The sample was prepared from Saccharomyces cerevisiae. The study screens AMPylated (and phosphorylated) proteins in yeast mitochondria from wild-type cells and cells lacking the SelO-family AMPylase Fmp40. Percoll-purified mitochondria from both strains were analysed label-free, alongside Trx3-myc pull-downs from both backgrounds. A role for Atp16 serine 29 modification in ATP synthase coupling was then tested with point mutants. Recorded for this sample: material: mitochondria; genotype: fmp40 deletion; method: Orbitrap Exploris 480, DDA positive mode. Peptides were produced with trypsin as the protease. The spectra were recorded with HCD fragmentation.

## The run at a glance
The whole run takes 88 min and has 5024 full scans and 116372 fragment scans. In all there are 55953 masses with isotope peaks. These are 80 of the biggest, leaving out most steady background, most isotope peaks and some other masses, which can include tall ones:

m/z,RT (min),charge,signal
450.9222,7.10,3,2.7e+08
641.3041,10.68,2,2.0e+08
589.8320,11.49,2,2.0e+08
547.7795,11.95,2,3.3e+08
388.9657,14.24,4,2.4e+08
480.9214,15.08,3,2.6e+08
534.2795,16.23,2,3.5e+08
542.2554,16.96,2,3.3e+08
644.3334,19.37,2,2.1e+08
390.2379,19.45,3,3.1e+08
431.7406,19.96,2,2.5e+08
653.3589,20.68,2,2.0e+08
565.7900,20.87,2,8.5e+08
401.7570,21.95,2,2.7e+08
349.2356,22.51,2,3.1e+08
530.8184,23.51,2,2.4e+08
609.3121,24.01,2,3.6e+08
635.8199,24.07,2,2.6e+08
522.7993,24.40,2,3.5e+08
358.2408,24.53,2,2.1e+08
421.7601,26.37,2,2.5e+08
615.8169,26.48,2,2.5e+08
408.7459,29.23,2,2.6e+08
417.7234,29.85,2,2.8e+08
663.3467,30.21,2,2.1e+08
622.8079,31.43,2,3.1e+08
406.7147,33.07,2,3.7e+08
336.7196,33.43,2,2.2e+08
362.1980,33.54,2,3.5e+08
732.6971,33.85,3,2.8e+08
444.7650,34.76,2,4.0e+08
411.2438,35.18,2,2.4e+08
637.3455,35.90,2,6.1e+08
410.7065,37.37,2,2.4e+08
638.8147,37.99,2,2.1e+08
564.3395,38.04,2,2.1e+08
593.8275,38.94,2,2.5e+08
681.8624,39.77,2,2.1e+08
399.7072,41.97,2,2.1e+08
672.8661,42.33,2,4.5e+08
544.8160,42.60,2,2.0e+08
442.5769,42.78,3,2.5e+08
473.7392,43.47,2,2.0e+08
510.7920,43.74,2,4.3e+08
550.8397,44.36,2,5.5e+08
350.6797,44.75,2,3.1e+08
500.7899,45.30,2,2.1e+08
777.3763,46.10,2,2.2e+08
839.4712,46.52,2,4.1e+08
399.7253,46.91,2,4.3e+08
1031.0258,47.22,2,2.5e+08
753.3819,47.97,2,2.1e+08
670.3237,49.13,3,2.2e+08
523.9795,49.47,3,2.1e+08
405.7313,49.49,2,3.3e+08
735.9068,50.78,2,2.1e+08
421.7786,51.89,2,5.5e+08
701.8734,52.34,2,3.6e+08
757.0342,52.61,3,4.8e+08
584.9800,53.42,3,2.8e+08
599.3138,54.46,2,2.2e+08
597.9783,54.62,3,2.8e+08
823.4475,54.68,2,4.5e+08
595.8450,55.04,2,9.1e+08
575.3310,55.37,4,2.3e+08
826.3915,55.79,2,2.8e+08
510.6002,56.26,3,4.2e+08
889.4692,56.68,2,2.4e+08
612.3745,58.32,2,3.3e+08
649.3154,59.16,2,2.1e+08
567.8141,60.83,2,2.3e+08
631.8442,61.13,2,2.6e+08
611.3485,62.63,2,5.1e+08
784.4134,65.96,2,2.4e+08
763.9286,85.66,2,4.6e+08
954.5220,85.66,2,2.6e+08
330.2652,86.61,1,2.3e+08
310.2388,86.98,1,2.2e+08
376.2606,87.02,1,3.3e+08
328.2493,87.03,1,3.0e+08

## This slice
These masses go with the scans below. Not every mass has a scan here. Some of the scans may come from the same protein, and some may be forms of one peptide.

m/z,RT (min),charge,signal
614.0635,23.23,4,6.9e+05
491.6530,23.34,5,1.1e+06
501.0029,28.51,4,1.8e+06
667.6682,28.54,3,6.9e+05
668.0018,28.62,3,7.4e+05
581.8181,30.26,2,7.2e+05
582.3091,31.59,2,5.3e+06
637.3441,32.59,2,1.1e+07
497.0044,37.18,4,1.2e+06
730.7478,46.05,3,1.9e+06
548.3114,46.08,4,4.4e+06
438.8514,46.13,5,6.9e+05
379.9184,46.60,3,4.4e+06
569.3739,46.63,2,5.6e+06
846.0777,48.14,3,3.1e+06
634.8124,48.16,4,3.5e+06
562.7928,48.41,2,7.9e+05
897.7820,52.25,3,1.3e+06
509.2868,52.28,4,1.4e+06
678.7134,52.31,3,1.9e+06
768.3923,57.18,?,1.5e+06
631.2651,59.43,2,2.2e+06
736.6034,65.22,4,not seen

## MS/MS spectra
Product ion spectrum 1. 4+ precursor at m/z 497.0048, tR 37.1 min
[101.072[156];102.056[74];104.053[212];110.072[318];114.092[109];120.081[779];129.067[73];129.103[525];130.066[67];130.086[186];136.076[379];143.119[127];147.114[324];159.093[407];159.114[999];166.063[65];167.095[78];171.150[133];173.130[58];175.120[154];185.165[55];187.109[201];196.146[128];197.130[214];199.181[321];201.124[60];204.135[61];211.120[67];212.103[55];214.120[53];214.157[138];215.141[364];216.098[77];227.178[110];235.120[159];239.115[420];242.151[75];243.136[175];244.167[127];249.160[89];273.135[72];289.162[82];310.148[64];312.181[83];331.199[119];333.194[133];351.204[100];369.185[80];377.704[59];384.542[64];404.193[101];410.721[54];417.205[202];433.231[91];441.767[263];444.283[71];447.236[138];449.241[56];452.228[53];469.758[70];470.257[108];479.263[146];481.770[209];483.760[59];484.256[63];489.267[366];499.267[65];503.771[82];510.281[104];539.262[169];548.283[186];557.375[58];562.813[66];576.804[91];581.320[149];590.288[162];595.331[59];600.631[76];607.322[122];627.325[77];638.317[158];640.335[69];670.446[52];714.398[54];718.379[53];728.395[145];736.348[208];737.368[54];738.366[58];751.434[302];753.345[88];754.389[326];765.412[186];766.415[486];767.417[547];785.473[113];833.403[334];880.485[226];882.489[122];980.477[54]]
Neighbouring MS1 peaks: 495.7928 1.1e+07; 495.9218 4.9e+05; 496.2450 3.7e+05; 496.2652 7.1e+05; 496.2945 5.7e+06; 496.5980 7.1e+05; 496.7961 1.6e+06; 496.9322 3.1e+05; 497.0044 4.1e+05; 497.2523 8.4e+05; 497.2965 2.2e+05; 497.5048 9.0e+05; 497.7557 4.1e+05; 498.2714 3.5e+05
Assigned peaks: immonium M at 104.05, immonium H at 110.07, immonium F at 120.08, y1-H2O at 129.10, y1-NH3 at 130.09, y1 at 147.11, immonium W at 159.09, a2 at 159.11, b2 at 187.11, y2 at 333.19, b7-NH3++ at 377.70, y7++ at 417.21, y3 at 447.24, y4 at 548.28, b10++ at 576.80, y6 at 736.35, b7-NH3 at 754.39, y7 at 833.40, y8 at 980.48
Call: SVTHAFKPHFPGMTNWK - 99%
From: Protein FMP25, mitochondrial (FMP25, Q08023)

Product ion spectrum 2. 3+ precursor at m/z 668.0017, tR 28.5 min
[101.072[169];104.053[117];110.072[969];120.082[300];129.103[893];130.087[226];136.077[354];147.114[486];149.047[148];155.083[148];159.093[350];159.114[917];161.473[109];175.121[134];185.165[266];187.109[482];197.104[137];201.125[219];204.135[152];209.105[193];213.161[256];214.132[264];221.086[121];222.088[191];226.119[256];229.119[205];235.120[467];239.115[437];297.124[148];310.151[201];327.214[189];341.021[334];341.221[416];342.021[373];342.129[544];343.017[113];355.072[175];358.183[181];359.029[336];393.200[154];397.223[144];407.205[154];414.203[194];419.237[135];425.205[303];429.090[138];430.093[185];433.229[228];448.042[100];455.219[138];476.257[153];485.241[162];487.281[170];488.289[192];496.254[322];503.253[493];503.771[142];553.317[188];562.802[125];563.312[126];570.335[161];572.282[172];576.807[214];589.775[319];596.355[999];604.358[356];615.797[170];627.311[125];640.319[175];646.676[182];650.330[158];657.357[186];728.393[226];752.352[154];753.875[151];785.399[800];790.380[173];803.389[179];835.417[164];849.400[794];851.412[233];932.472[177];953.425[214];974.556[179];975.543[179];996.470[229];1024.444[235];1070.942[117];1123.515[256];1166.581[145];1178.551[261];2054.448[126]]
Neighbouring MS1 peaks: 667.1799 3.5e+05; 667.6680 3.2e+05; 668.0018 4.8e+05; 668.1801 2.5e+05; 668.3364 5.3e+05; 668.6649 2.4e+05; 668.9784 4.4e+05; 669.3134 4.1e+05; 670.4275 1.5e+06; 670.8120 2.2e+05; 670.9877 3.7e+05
Assigned peaks: immonium M at 104.05, immonium H at 110.07, immonium F at 120.08, y1-H2O at 129.10, y1-NH3 at 130.09, y1 at 147.11, immonium W at 159.09, a2 at 159.11, b2 at 187.11, b4-H2O at 407.21, y7++ at 425.21, b5 at 496.25, b10++ at 576.81, y10++ at 615.80, y6 at 752.35, y7-CH4SO at 785.40, y7 at 849.40, y8-CH4SO at 932.47, y8 at 996.47, y10-CH4SO at 1166.58
Call: SVTHAFKPHFPGM(+15.99)TNWK picked at isotope +1 - 90%
From: Protein FMP25, mitochondrial (FMP25, Q08023)

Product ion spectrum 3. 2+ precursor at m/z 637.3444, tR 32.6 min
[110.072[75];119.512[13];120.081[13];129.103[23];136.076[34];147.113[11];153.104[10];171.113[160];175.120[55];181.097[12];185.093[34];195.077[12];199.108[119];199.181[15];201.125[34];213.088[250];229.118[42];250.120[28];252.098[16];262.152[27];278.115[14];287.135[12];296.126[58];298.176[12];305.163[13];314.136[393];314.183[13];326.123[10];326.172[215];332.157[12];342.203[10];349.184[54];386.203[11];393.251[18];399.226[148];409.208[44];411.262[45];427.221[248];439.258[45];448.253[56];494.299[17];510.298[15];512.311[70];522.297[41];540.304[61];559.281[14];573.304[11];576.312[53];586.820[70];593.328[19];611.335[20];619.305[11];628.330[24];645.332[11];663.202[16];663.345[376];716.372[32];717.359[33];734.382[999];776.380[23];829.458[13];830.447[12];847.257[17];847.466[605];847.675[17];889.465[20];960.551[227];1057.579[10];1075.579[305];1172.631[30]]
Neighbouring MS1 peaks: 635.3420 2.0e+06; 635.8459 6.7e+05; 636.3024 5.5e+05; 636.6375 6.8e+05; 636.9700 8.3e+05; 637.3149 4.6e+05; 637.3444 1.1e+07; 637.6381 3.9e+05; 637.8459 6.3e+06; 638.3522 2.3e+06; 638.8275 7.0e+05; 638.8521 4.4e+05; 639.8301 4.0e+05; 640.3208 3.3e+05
Assigned peaks: a2 at 171.11, y1 at 175.12, b2-H2O at 181.10, int. PD-CO at 185.09, b2 at 199.11, int. DL-CO at 201.13, int. PD at 213.09, int. DL at 229.12, y2 at 262.15, int. ASQ at 287.14, b3-H2O at 296.13, b3 at 314.14, int. PDL at 326.17, y3-NH3 at 332.16, int. DLI at 342.20, y3 at 349.18, int. ASQV at 386.20, a4 at 399.23, b4-H2O at 409.21, b4 at 427.22, int. PDLI at 439.26, y4 at 448.25, int. PDLIA at 510.30, a5 at 512.31, b5-H2O at 522.30, b5 at 540.30, y5-NH3 at 559.28, y5 at 576.31, y11++ at 586.82, b6-H2O at 593.33, y6-H2O at 645.33, y6 at 663.35, y7-H2O at 716.37, y7-NH3 at 717.36, y7 at 734.38, y8-H2O at 829.46, y8-NH3 at 830.45, y8 at 847.47, y9 at 960.55, y10 at 1075.58, y11 at 1172.63
Call: TPDLIASQVSSR - 99%
From: Protein FMP25, mitochondrial (FMP25, Q08023)

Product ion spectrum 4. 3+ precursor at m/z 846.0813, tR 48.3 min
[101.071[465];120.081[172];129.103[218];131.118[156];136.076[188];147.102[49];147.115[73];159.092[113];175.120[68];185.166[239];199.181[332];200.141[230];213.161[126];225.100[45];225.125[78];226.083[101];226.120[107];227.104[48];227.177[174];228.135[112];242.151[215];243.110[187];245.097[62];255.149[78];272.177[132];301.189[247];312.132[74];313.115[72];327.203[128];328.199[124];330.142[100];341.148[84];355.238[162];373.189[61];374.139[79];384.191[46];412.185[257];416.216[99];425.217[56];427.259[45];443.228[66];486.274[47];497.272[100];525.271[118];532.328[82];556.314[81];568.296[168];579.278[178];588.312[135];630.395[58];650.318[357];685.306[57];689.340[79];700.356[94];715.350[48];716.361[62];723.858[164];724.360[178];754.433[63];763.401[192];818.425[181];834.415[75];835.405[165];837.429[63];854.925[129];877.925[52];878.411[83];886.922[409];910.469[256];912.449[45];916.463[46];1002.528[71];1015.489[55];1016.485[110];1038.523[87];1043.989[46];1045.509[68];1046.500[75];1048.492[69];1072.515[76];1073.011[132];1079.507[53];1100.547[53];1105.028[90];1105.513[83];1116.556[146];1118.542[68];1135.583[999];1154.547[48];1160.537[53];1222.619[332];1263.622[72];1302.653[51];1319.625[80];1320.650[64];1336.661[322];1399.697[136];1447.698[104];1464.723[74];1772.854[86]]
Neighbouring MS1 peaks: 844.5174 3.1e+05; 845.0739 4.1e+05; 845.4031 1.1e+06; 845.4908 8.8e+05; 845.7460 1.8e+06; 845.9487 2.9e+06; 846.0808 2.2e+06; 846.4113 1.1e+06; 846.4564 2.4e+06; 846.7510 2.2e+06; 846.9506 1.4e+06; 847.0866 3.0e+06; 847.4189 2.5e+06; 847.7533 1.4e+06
Assigned peaks: immonium Q at 101.07, immonium F at 120.08, y1-H2O at 129.10, immonium Y at 136.08, y1 at 147.12, b2 at 200.14, b3 at 328.20, y6 at 689.34, b6 at 716.36, y8 at 916.46, y9 at 1045.51, y19++ at 1105.03, b20-NH3++ at 1105.51, y10 at 1116.56, b10 at 1160.54, y11 at 1263.62
Call: AKQPQYDEAELFAENINHGAYK - 90%
From: Protein FMP25, mitochondrial (FMP25, Q08023)

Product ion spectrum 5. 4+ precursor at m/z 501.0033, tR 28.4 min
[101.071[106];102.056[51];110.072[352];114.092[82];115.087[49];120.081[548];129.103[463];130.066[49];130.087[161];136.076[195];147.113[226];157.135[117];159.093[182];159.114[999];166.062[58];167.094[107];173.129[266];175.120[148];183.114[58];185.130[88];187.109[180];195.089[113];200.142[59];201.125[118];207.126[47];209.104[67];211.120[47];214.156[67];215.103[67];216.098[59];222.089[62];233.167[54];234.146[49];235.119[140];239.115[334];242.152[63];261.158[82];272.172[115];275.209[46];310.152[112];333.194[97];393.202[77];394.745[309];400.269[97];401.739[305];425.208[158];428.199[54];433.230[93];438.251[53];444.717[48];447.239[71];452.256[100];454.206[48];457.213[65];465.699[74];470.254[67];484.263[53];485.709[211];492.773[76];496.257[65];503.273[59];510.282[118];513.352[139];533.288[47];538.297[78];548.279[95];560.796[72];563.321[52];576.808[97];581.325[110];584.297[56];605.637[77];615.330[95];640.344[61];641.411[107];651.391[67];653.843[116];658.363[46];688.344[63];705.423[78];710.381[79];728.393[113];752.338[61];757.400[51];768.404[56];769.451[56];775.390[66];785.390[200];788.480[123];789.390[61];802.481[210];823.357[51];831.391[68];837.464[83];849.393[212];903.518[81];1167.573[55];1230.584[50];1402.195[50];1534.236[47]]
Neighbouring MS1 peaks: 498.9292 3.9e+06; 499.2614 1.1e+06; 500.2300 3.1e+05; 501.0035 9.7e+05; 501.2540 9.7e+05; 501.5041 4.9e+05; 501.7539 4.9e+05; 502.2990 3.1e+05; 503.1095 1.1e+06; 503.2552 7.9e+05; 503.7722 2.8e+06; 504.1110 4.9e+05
Against scan 1, this peptide measures about 15.99 Da heavier. Recurring here: scan 1's b2, b10++, y1, y2, y3 and y4. Moved by the same mass: scan 1's y6 to 752.34, y7 to 849.39.
Assigned peaks: immonium H at 110.07, immonium F at 120.08, y1-H2O at 129.10, y1-NH3 at 130.09, y1 at 147.11, immonium W at 159.09, a2 at 159.11, b2 at 187.11, int. THA at 310.15, y2 at 333.19, b4 at 425.21, y3 at 447.24, b5 at 496.26, b9++ at 503.27, y4 at 548.28, b10++ at 576.81, y15+++ at 605.64, b12++ at 653.84, y6-CH4SO at 688.34, y6 at 752.34, y7-H2O at 831.39, y7 at 849.39, y10 at 1230.58
Call: SVTHAFKPHFPGM(+15.99)TNWK - 99%
From: Protein FMP25, mitochondrial (FMP25, Q08023)

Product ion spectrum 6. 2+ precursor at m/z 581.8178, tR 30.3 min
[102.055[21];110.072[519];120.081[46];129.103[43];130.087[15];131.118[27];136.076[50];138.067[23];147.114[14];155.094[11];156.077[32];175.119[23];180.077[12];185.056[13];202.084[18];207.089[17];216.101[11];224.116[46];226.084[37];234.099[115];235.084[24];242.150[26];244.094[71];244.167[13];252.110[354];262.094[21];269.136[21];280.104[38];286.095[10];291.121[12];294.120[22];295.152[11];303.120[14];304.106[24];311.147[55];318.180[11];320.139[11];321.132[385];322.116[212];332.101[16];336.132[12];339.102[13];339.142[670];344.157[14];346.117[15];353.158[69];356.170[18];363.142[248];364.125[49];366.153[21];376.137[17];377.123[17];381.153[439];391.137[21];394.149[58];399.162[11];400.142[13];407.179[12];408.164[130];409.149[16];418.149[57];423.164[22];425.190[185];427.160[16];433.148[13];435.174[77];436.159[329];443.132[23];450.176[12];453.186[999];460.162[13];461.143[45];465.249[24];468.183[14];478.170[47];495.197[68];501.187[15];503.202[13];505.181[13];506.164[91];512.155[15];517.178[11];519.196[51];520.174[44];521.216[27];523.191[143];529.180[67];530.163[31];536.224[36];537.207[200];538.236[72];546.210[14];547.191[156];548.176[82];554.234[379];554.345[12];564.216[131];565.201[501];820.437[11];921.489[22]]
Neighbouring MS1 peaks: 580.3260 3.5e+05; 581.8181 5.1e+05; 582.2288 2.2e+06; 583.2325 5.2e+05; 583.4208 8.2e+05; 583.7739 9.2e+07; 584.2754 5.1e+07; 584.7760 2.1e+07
Assigned peaks: immonium F at 120.08, y1-H2O at 129.10, y1-NH3 at 130.09, y1 at 147.11, b2 at 242.15, y3 at 318.18, y4 at 465.25, y7 at 820.44, y8 at 921.49
Call: LQTNQIFNGK - 90%
From: Protein FMP25, mitochondrial (FMP25, Q08023)

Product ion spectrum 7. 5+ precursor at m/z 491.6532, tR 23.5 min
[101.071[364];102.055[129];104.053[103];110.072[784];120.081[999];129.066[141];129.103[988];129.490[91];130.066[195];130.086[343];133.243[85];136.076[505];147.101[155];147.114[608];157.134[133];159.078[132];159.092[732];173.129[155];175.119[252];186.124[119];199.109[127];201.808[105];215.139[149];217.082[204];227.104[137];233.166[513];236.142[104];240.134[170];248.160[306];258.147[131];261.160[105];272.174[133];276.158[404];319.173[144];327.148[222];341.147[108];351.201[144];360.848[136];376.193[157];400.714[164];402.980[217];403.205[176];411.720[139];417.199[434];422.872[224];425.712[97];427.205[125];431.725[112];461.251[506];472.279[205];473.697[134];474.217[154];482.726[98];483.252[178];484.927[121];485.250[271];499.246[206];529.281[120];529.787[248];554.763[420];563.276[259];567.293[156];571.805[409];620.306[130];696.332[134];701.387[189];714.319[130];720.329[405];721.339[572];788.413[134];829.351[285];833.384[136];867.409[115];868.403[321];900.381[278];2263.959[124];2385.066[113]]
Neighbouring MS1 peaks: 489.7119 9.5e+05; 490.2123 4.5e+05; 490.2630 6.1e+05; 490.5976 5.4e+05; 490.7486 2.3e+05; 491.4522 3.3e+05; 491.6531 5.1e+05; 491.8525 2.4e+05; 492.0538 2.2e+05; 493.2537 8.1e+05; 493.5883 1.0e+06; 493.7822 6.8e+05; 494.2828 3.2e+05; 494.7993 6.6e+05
Assigned peaks: immonium Q at 101.07, immonium E at 102.06, immonium H at 110.07, immonium F at 120.08, y1-H2O at 129.10, y1-NH3 at 130.09, y1 at 147.11, immonium W at 159.09, y2 at 248.16, int. PDQ at 341.15, y6++ at 351.20, b7-NH3++ at 417.20, b7++ at 425.71, y4-NH3 at 472.28, b8++ at 499.25, b9-NH3++ at 554.76, b9++ at 563.28, b5-NH3 at 567.29, y10++ at 571.81, b6-NH3 at 696.33, y6 at 701.39, y7 at 788.41, b7-NH3 at 833.38, b14-NH3++ at 868.40
Call: KRPSDEHFQWPEKSPDQITK picked at isotope +1 - 90%
From: Protein FMP25, mitochondrial (FMP25, Q08023)

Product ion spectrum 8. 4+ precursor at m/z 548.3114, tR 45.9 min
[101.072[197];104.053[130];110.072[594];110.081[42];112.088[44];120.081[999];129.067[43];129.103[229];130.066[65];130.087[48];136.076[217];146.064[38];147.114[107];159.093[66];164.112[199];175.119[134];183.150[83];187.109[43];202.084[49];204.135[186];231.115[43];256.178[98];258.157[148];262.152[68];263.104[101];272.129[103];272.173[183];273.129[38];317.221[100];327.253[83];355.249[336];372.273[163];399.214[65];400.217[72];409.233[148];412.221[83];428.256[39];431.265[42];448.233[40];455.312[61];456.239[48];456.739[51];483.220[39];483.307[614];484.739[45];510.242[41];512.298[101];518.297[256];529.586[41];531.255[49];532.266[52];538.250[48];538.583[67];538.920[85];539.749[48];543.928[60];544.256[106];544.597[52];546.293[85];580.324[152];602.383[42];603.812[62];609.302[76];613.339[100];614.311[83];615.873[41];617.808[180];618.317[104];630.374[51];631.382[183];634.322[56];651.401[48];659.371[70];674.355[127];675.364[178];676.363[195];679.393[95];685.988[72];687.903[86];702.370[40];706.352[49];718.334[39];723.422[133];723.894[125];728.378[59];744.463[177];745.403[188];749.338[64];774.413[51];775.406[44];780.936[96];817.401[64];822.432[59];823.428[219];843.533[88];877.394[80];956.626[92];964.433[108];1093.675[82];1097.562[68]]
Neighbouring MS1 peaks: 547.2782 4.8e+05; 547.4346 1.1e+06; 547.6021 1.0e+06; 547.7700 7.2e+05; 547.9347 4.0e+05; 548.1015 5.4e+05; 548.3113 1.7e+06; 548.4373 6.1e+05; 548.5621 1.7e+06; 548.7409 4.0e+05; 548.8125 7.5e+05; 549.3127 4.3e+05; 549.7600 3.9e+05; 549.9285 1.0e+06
Assigned peaks: immonium Q at 101.07, immonium H at 110.07, immonium R-NH3 at 112.09, immonium F at 120.08, int. AG at 129.07, y1-H2O at 129.10, y1-NH3 at 130.09, y1 at 147.11, y2-NH3 at 187.11, int. SN at 202.08, y2 at 204.14, b2 at 256.18, int. FD at 263.10, y3 at 317.22, a3 at 327.25, b3 at 355.25, b7-NH3++ at 400.22, int. LLSN at 428.26, y4 at 431.27, a4 at 455.31, b4 at 483.31, y5 at 518.30, a5 at 602.38, b11-NH3++ at 609.30, b5-NH3 at 613.34, y11++ at 615.87, b11++ at 617.81, b5 at 630.37, y6 at 631.38, b12++ at 674.36, y13-NH3++ at 679.39, y13++ at 687.90, y14++ at 723.42, b13++ at 723.89, b6-NH3 at 728.38, y7 at 744.46, b6 at 745.40, y15++ at 780.94, y8 at 843.53, y9 at 956.63, y10 at 1093.68, b10 at 1097.56
Call: RVVQFDAGSHHLVLLSNLGK - 99%
From: Protein FMP25, mitochondrial (FMP25, Q08023)

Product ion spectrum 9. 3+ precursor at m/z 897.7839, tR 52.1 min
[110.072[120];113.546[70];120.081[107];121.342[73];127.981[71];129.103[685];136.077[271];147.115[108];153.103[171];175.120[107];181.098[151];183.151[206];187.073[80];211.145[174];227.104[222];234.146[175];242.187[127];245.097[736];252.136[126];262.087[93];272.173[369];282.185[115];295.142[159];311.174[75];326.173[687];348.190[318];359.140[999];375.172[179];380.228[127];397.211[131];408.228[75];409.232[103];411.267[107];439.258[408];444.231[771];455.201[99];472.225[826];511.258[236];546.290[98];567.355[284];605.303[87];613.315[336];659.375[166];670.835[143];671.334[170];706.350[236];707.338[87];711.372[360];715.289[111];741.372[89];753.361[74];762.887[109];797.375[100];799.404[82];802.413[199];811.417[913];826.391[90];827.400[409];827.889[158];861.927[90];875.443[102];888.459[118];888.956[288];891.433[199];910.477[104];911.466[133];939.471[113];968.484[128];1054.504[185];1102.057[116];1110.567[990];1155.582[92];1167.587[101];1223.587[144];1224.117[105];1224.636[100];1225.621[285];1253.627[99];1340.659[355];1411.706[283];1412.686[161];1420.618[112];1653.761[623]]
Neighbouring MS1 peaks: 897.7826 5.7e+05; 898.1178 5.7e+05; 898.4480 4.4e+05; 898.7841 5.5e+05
Assigned peaks: y1-H2O at 129.10, immonium Y at 136.08, y1 at 147.12, b2-CH4SO at 181.10, y2 at 234.15, b2 at 245.10, b3-CH4SO at 295.14, int. PEV at 326.17, y3 at 348.19, b3 at 359.14, int. M(+15.99)NI at 375.17, b4-CH4SO at 408.23, int. IPEV at 439.26, a4 at 444.23, b4-NH3 at 455.20, b4 at 472.23, y4 at 511.26, int. PEVLK at 567.36, y6 at 711.37, b7 at 797.38, y7 at 826.39, y15++ at 827.40, y16++ at 891.43, b8 at 910.48, y8 at 939.47, y9 at 1054.50, y20-NH3++ at 1102.06, y20++ at 1110.57, y10 at 1155.58, y22++ at 1224.12, y15 at 1653.76
Call: PM(+15.99)NIPEVLKPGQDTTDLDSIYNSK - 99%
From: Protein FMP25, mitochondrial (FMP25, Q08023)

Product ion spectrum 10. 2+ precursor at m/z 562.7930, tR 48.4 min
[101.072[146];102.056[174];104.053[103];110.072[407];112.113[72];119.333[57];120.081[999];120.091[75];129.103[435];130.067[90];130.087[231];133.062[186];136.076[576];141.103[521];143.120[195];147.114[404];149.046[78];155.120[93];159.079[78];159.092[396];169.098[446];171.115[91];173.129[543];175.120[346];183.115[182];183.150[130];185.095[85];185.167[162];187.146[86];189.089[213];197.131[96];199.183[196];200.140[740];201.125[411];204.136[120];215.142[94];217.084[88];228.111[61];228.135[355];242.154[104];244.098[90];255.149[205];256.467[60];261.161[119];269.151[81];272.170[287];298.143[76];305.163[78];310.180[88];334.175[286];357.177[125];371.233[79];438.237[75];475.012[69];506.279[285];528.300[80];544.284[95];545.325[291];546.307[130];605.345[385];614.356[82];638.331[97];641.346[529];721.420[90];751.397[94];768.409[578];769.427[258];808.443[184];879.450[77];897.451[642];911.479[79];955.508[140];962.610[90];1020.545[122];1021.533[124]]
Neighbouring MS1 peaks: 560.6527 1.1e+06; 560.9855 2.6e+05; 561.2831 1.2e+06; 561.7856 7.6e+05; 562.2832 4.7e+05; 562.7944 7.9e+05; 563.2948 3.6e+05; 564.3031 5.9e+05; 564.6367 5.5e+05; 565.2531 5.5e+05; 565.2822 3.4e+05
Assigned peaks: immonium E at 102.06, immonium F at 120.08, immonium Y at 136.08, y1 at 175.12, a2 at 200.14, b2 at 228.14, y2-NH3 at 255.15, y2 at 272.17, b3 at 357.18, y4 at 506.28, y5 at 605.35, y6 at 768.41, y7-H2O at 879.45, y7 at 897.45
Call: NLEYVSFPR - 99%
From: Protein FMP25, mitochondrial (FMP25, Q08023)

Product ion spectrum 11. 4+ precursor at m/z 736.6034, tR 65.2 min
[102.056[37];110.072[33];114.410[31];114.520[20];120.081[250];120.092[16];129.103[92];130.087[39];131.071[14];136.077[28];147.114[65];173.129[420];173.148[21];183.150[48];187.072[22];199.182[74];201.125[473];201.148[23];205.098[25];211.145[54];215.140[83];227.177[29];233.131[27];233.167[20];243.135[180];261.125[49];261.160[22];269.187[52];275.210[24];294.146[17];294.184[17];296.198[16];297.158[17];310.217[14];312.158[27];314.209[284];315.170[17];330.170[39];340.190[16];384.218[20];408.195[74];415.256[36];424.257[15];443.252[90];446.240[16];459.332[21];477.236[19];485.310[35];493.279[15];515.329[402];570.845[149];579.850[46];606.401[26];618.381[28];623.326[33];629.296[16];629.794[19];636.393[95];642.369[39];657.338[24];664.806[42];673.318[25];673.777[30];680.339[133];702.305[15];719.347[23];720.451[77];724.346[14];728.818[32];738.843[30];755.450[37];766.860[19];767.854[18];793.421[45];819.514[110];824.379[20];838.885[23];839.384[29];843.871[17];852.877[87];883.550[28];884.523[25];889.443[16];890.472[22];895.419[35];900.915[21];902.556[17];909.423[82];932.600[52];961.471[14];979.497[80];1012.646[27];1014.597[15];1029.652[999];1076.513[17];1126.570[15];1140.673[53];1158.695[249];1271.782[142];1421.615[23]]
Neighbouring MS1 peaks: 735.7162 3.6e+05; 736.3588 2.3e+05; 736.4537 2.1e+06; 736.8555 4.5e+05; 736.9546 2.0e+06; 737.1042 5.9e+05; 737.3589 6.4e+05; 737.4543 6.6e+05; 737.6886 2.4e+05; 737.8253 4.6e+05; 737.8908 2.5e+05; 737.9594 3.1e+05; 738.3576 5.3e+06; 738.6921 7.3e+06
Assigned peaks: immonium E at 102.06, immonium H at 110.07, immonium F at 120.08, y1-H2O at 129.10, y1-NH3 at 130.09, immonium Y at 136.08, y1 at 147.11, y2 at 294.18, y5++ at 312.16, y5 at 623.33, b11++ at 629.30, b11++ M+1 at 629.79, b12++ at 664.81, b7 at 673.32, y6 at 680.34, b14++ at 766.86, y7 at 793.42, b15++ at 824.38, b16-H2O++ at 843.87, b16++ at 852.88, b17-NH3++ at 900.92, b17++ at 909.42, y9-H2O at 961.47, y9 at 979.50, y10 at 1126.57
Call: KPGSTSDHHYFAFGN(+0.98)GLFGELGNNTFK - 95%
From: Protein FMP25, mitochondrial (FMP25, Q08023)

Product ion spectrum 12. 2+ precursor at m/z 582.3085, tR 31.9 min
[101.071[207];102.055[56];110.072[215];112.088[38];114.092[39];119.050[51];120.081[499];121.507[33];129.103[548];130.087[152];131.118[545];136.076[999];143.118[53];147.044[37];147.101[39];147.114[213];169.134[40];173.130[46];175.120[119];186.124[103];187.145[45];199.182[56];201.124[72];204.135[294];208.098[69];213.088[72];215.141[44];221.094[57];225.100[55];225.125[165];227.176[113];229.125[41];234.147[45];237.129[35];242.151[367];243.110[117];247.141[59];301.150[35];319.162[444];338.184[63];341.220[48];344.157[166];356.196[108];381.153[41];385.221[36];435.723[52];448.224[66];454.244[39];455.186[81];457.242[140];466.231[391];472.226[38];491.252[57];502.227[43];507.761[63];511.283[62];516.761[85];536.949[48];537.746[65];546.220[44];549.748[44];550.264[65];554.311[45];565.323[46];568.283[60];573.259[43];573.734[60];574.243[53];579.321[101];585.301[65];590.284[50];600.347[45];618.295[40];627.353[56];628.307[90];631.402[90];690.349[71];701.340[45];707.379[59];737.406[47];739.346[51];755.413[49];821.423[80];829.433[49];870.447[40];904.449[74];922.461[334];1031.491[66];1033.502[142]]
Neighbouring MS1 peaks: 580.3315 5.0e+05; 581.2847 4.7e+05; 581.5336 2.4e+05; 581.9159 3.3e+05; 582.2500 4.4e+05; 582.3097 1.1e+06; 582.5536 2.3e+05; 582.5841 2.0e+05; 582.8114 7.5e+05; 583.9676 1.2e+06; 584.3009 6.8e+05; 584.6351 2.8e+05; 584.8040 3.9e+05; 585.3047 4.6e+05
Relative to scan 6, the neutral mass is about 0.98 Da heavier. Shared peaks include scan 6's b2 and y1. Moved by the same mass: that scan's y3 to 319.16, y4 to 466.23, y7 to 821.42, y8 to 922.46.
Assigned peaks: immonium Q at 101.07, immonium F at 120.08, y1-H2O at 129.10, y1-NH3 at 130.09, y1 at 147.11, y2-H2O at 186.12, y2 at 204.14, b2-NH3 at 225.13, b2 at 242.15, y3-H2O at 301.15, y3 at 319.16, int. QTN at 344.16, int. NQI at 356.20, y4-H2O at 448.22, b4 at 457.24, y4 at 466.23, y9-H2O++ at 516.76, y5 at 579.32, b5 at 585.30, y6-NH3 at 690.35, y6 at 707.38, y7 at 821.42, y8-H2O at 904.45, y8 at 922.46, y9-NH3 at 1033.50
Call: LQTNQIFN(+0.98)GK - 99%
From: Protein FMP25, mitochondrial (FMP25, Q08023)

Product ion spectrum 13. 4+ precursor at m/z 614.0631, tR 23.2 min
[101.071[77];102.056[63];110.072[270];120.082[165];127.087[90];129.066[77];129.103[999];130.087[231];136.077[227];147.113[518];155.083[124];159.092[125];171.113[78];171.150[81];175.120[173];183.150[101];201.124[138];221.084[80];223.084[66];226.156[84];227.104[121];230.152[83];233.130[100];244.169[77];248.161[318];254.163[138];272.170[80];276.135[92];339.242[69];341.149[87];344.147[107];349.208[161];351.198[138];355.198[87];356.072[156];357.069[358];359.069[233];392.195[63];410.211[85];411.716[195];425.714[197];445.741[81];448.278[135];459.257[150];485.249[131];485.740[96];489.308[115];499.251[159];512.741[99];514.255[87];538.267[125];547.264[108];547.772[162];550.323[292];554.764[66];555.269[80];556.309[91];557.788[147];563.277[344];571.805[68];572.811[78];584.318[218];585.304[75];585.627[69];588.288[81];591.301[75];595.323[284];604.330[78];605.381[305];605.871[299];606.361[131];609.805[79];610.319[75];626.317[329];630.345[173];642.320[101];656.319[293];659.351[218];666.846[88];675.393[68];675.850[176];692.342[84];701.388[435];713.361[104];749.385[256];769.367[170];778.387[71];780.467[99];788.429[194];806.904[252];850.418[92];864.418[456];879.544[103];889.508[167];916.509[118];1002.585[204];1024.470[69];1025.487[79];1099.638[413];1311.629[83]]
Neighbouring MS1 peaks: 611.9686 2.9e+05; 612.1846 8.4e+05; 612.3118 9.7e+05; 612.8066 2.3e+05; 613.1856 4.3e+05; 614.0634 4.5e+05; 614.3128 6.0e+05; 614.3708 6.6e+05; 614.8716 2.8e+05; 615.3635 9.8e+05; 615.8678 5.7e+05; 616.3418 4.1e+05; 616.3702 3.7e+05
Assigned peaks: immonium Q at 101.07, immonium E at 102.06, immonium H at 110.07, immonium F at 120.08, y1-H2O at 129.10, y1-NH3 at 130.09, y1 at 147.11, immonium W at 159.09, y2-H2O at 230.15, y2 at 248.16, int. PDQ at 341.15, y6++ at 351.20, int. PEK at 355.20, b7++ at 425.71, y4 at 489.31, b8++ at 499.25, b9-NH3++ at 554.76, b9-NH3++ M+1 at 555.27, b9++ at 563.28, y10++ at 571.81, b5 at 584.32, y5 at 604.33, prec-NH3++++ at 609.81, b10++ at 656.32, y6 at 701.39, b6 at 713.36, b12++ at 769.37, y7 at 788.43, b7 at 850.42, y8 at 916.51, b10 at 1311.63
Call: KRPSDEHFQWPEKSPDQITK - 99%
From: Protein FMP25, mitochondrial (FMP25, Q08023)

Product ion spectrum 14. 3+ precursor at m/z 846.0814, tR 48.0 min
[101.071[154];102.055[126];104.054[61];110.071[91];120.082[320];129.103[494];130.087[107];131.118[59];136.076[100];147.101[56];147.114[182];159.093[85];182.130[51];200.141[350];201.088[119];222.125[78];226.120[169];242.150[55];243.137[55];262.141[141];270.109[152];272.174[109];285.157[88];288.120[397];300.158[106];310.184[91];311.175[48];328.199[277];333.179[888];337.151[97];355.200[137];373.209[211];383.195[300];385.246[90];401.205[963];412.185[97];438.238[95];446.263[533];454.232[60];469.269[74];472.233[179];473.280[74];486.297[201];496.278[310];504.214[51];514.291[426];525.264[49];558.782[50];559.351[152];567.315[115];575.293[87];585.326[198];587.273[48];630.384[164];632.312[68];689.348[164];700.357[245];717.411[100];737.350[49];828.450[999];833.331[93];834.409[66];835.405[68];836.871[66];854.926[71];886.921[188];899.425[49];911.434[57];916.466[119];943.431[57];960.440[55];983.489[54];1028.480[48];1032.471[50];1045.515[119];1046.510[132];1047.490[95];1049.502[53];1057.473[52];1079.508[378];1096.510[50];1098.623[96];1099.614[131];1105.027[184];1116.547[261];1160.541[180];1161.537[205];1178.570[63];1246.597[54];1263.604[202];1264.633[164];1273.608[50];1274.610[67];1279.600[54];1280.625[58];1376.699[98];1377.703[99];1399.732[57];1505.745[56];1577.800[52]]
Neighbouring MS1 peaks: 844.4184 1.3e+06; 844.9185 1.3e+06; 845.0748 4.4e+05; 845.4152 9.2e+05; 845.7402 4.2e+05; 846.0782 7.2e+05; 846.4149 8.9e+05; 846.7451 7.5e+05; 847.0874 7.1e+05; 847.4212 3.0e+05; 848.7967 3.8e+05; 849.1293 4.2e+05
The same precursor as scan 4 and at about the same time. Recurring here: that scan's b10, y1, y6, y8, y9, y10, y11 and y19++.
Assigned peaks: immonium Q at 101.07, immonium E at 102.06, immonium H at 110.07, immonium F at 120.08, y1-H2O at 129.10, y1-NH3 at 130.09, immonium Y at 136.08, y1 at 147.11, b2-H2O at 182.13, b2 at 200.14, b3-H2O at 310.18, b3-NH3 at 311.18, b3 at 328.20, y4 at 438.24, int. PQYD at 504.21, y10++ at 558.78, y5 at 575.29, y11++ at 632.31, y6 at 689.35, b13-H2O++ at 737.35, y8-NH3 at 899.43, y8 at 916.47, b8-NH3 at 943.43, b8 at 960.44, y9-NH3 at 1028.48, y9 at 1045.52, y9 M+1 at 1046.51, y18-H2O++ at 1047.49, y19-NH3++ at 1096.51, y19++ at 1105.03, y10 at 1116.55, b10 at 1160.54, b10 M+1 at 1161.54, y11-NH3 at 1246.60, y11 at 1263.60, b11 at 1273.61, b11 M+1 at 1274.61, y12 at 1376.70, y12 M+1 at 1377.70, y13 at 1505.75
Call: AKQPQYDEAELFAENINHGAYK - 99%
From: Protein FMP25, mitochondrial (FMP25, Q08023)

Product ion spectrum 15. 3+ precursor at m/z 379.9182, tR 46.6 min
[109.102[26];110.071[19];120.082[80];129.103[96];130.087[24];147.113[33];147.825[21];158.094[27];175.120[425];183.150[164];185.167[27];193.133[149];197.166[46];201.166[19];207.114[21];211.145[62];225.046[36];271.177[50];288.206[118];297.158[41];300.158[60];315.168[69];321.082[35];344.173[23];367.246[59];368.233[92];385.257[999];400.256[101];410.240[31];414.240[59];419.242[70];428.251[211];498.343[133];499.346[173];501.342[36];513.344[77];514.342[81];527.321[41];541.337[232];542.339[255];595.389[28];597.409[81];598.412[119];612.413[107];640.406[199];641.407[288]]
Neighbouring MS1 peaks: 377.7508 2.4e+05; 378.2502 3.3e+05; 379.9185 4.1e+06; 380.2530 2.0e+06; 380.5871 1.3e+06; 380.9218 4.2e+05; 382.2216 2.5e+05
Assigned peaks: y1-NH3 at 158.09, y1 at 175.12, int. IP-CO at 183.15, y3++ at 193.13, int. IP at 211.15, y2-NH3 at 271.18, y2 at 288.21, b3-H2O at 297.16, int. GEI at 300.16, b3 at 315.17, y3-H2O at 367.25, y3-NH3 at 368.23, y3 at 385.26, a4 at 400.26, b4-H2O at 410.24, b4 at 428.25, y4 at 498.34, a5 at 513.34, b5 at 541.34, y5 at 597.41, a6 at 612.41, b6 at 640.41
Call: KGEILVIPIR - 99%
From: Protein FMP25, mitochondrial (FMP25, Q08023)

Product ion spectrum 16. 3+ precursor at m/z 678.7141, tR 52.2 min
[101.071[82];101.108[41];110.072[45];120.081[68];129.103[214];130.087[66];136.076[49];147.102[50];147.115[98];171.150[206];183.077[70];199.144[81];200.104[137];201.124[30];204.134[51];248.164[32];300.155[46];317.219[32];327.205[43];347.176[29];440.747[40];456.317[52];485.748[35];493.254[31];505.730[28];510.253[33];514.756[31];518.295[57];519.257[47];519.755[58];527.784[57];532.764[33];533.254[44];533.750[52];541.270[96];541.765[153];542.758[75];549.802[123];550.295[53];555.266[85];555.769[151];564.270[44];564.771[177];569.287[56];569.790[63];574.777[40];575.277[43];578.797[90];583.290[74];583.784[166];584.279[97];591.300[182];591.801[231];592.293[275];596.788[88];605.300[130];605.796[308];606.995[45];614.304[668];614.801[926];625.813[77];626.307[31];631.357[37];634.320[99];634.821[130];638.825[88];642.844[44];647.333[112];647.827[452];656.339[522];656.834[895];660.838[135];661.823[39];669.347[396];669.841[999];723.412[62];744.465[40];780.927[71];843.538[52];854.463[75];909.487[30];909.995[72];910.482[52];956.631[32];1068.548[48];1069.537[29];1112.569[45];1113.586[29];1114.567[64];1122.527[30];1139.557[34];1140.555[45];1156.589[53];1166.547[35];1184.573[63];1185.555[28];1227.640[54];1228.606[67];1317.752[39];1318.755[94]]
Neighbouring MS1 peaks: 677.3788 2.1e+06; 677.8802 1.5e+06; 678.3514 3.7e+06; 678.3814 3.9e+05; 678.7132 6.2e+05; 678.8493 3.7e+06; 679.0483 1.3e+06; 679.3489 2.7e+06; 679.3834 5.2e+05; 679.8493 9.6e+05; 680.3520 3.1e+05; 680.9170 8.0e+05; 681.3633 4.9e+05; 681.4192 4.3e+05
Relative to scan 8, the neutral mass is about 156.10 Da lighter. The peaks in common include that scan's y2, y3, y5, y7, y8, y9, y14++ and y15++. Moved by the same mass: that scan's b4 to 327.21 (b3 here).
Assigned peaks: immonium Q at 101.07, immonium K at 101.11, immonium H at 110.07, immonium F at 120.08, y1-H2O at 129.10, y1-NH3 at 130.09, y1 at 147.12, a2 at 171.15, b2 at 199.14, y2 at 204.13, y3 at 317.22, b3 at 327.21, y5 at 518.30, y14++ at 723.41, y7 at 744.47, y15++ at 780.93, y8 at 843.54, y16++ at 854.46, y17-H2O++ at 909.49, y17-NH3++ at 910.00, y9 at 956.63, y12 at 1317.75
Call: VVQFDAGSHHLVLLSNLGK - 90%
From: Protein FMP25, mitochondrial (FMP25, Q08023)

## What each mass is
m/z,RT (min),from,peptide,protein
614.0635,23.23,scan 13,KRPSDEHFQWPEKSPDQITK,FMP25
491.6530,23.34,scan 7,KRPSDEHFQWPEKSPDQITK picked at isotope +1,FMP25
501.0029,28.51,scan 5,SVTHAFKPHFPGM(+15.99)TNWK,FMP25
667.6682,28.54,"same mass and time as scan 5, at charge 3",SVTHAFKPHFPGM(+15.99)TNWK,FMP25
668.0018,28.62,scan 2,SVTHAFKPHFPGM(+15.99)TNWK picked at isotope +1,FMP25
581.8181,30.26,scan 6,LQTNQIFNGK,FMP25
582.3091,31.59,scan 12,LQTNQIFN(+0.98)GK,FMP25
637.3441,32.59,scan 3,TPDLIASQVSSR,FMP25
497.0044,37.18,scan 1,SVTHAFKPHFPGMTNWK,FMP25
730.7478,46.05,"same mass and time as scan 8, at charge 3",RVVQFDAGSHHLVLLSNLGK,FMP25
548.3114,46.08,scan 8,RVVQFDAGSHHLVLLSNLGK,FMP25
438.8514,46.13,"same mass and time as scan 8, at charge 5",RVVQFDAGSHHLVLLSNLGK,FMP25
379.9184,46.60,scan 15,KGEILVIPIR,FMP25
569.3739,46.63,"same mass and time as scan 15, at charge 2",KGEILVIPIR,FMP25
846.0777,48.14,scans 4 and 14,AKQPQYDEAELFAENINHGAYK,FMP25
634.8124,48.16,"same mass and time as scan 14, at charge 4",AKQPQYDEAELFAENINHGAYK,FMP25
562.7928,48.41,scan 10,NLEYVSFPR,FMP25
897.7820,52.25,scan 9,PM(+15.99)NIPEVLKPGQDTTDLDSIYNSK,FMP25
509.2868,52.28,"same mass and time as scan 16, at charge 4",VVQFDAGSHHLVLLSNLGK,FMP25
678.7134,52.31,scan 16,VVQFDAGSHHLVLLSNLGK,FMP25
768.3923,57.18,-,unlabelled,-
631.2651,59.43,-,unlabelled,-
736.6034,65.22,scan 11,KPGSTSDHHYFAFGN(+0.98)GLFGELGNNTFK,FMP25

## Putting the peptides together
- Scans 1, 2, 3, 4, 5, 6, 7, 8, 9, 10, 11, 12, 13, 14, 15 and 16: 11 peptides of Protein FMP25, mitochondrial (FMP25, Q08023). These scans cover residues 26-47, 50-69, 244-265, 282-291, 296-315, 411-436, 453-479 and 538-561 of its 583 residues.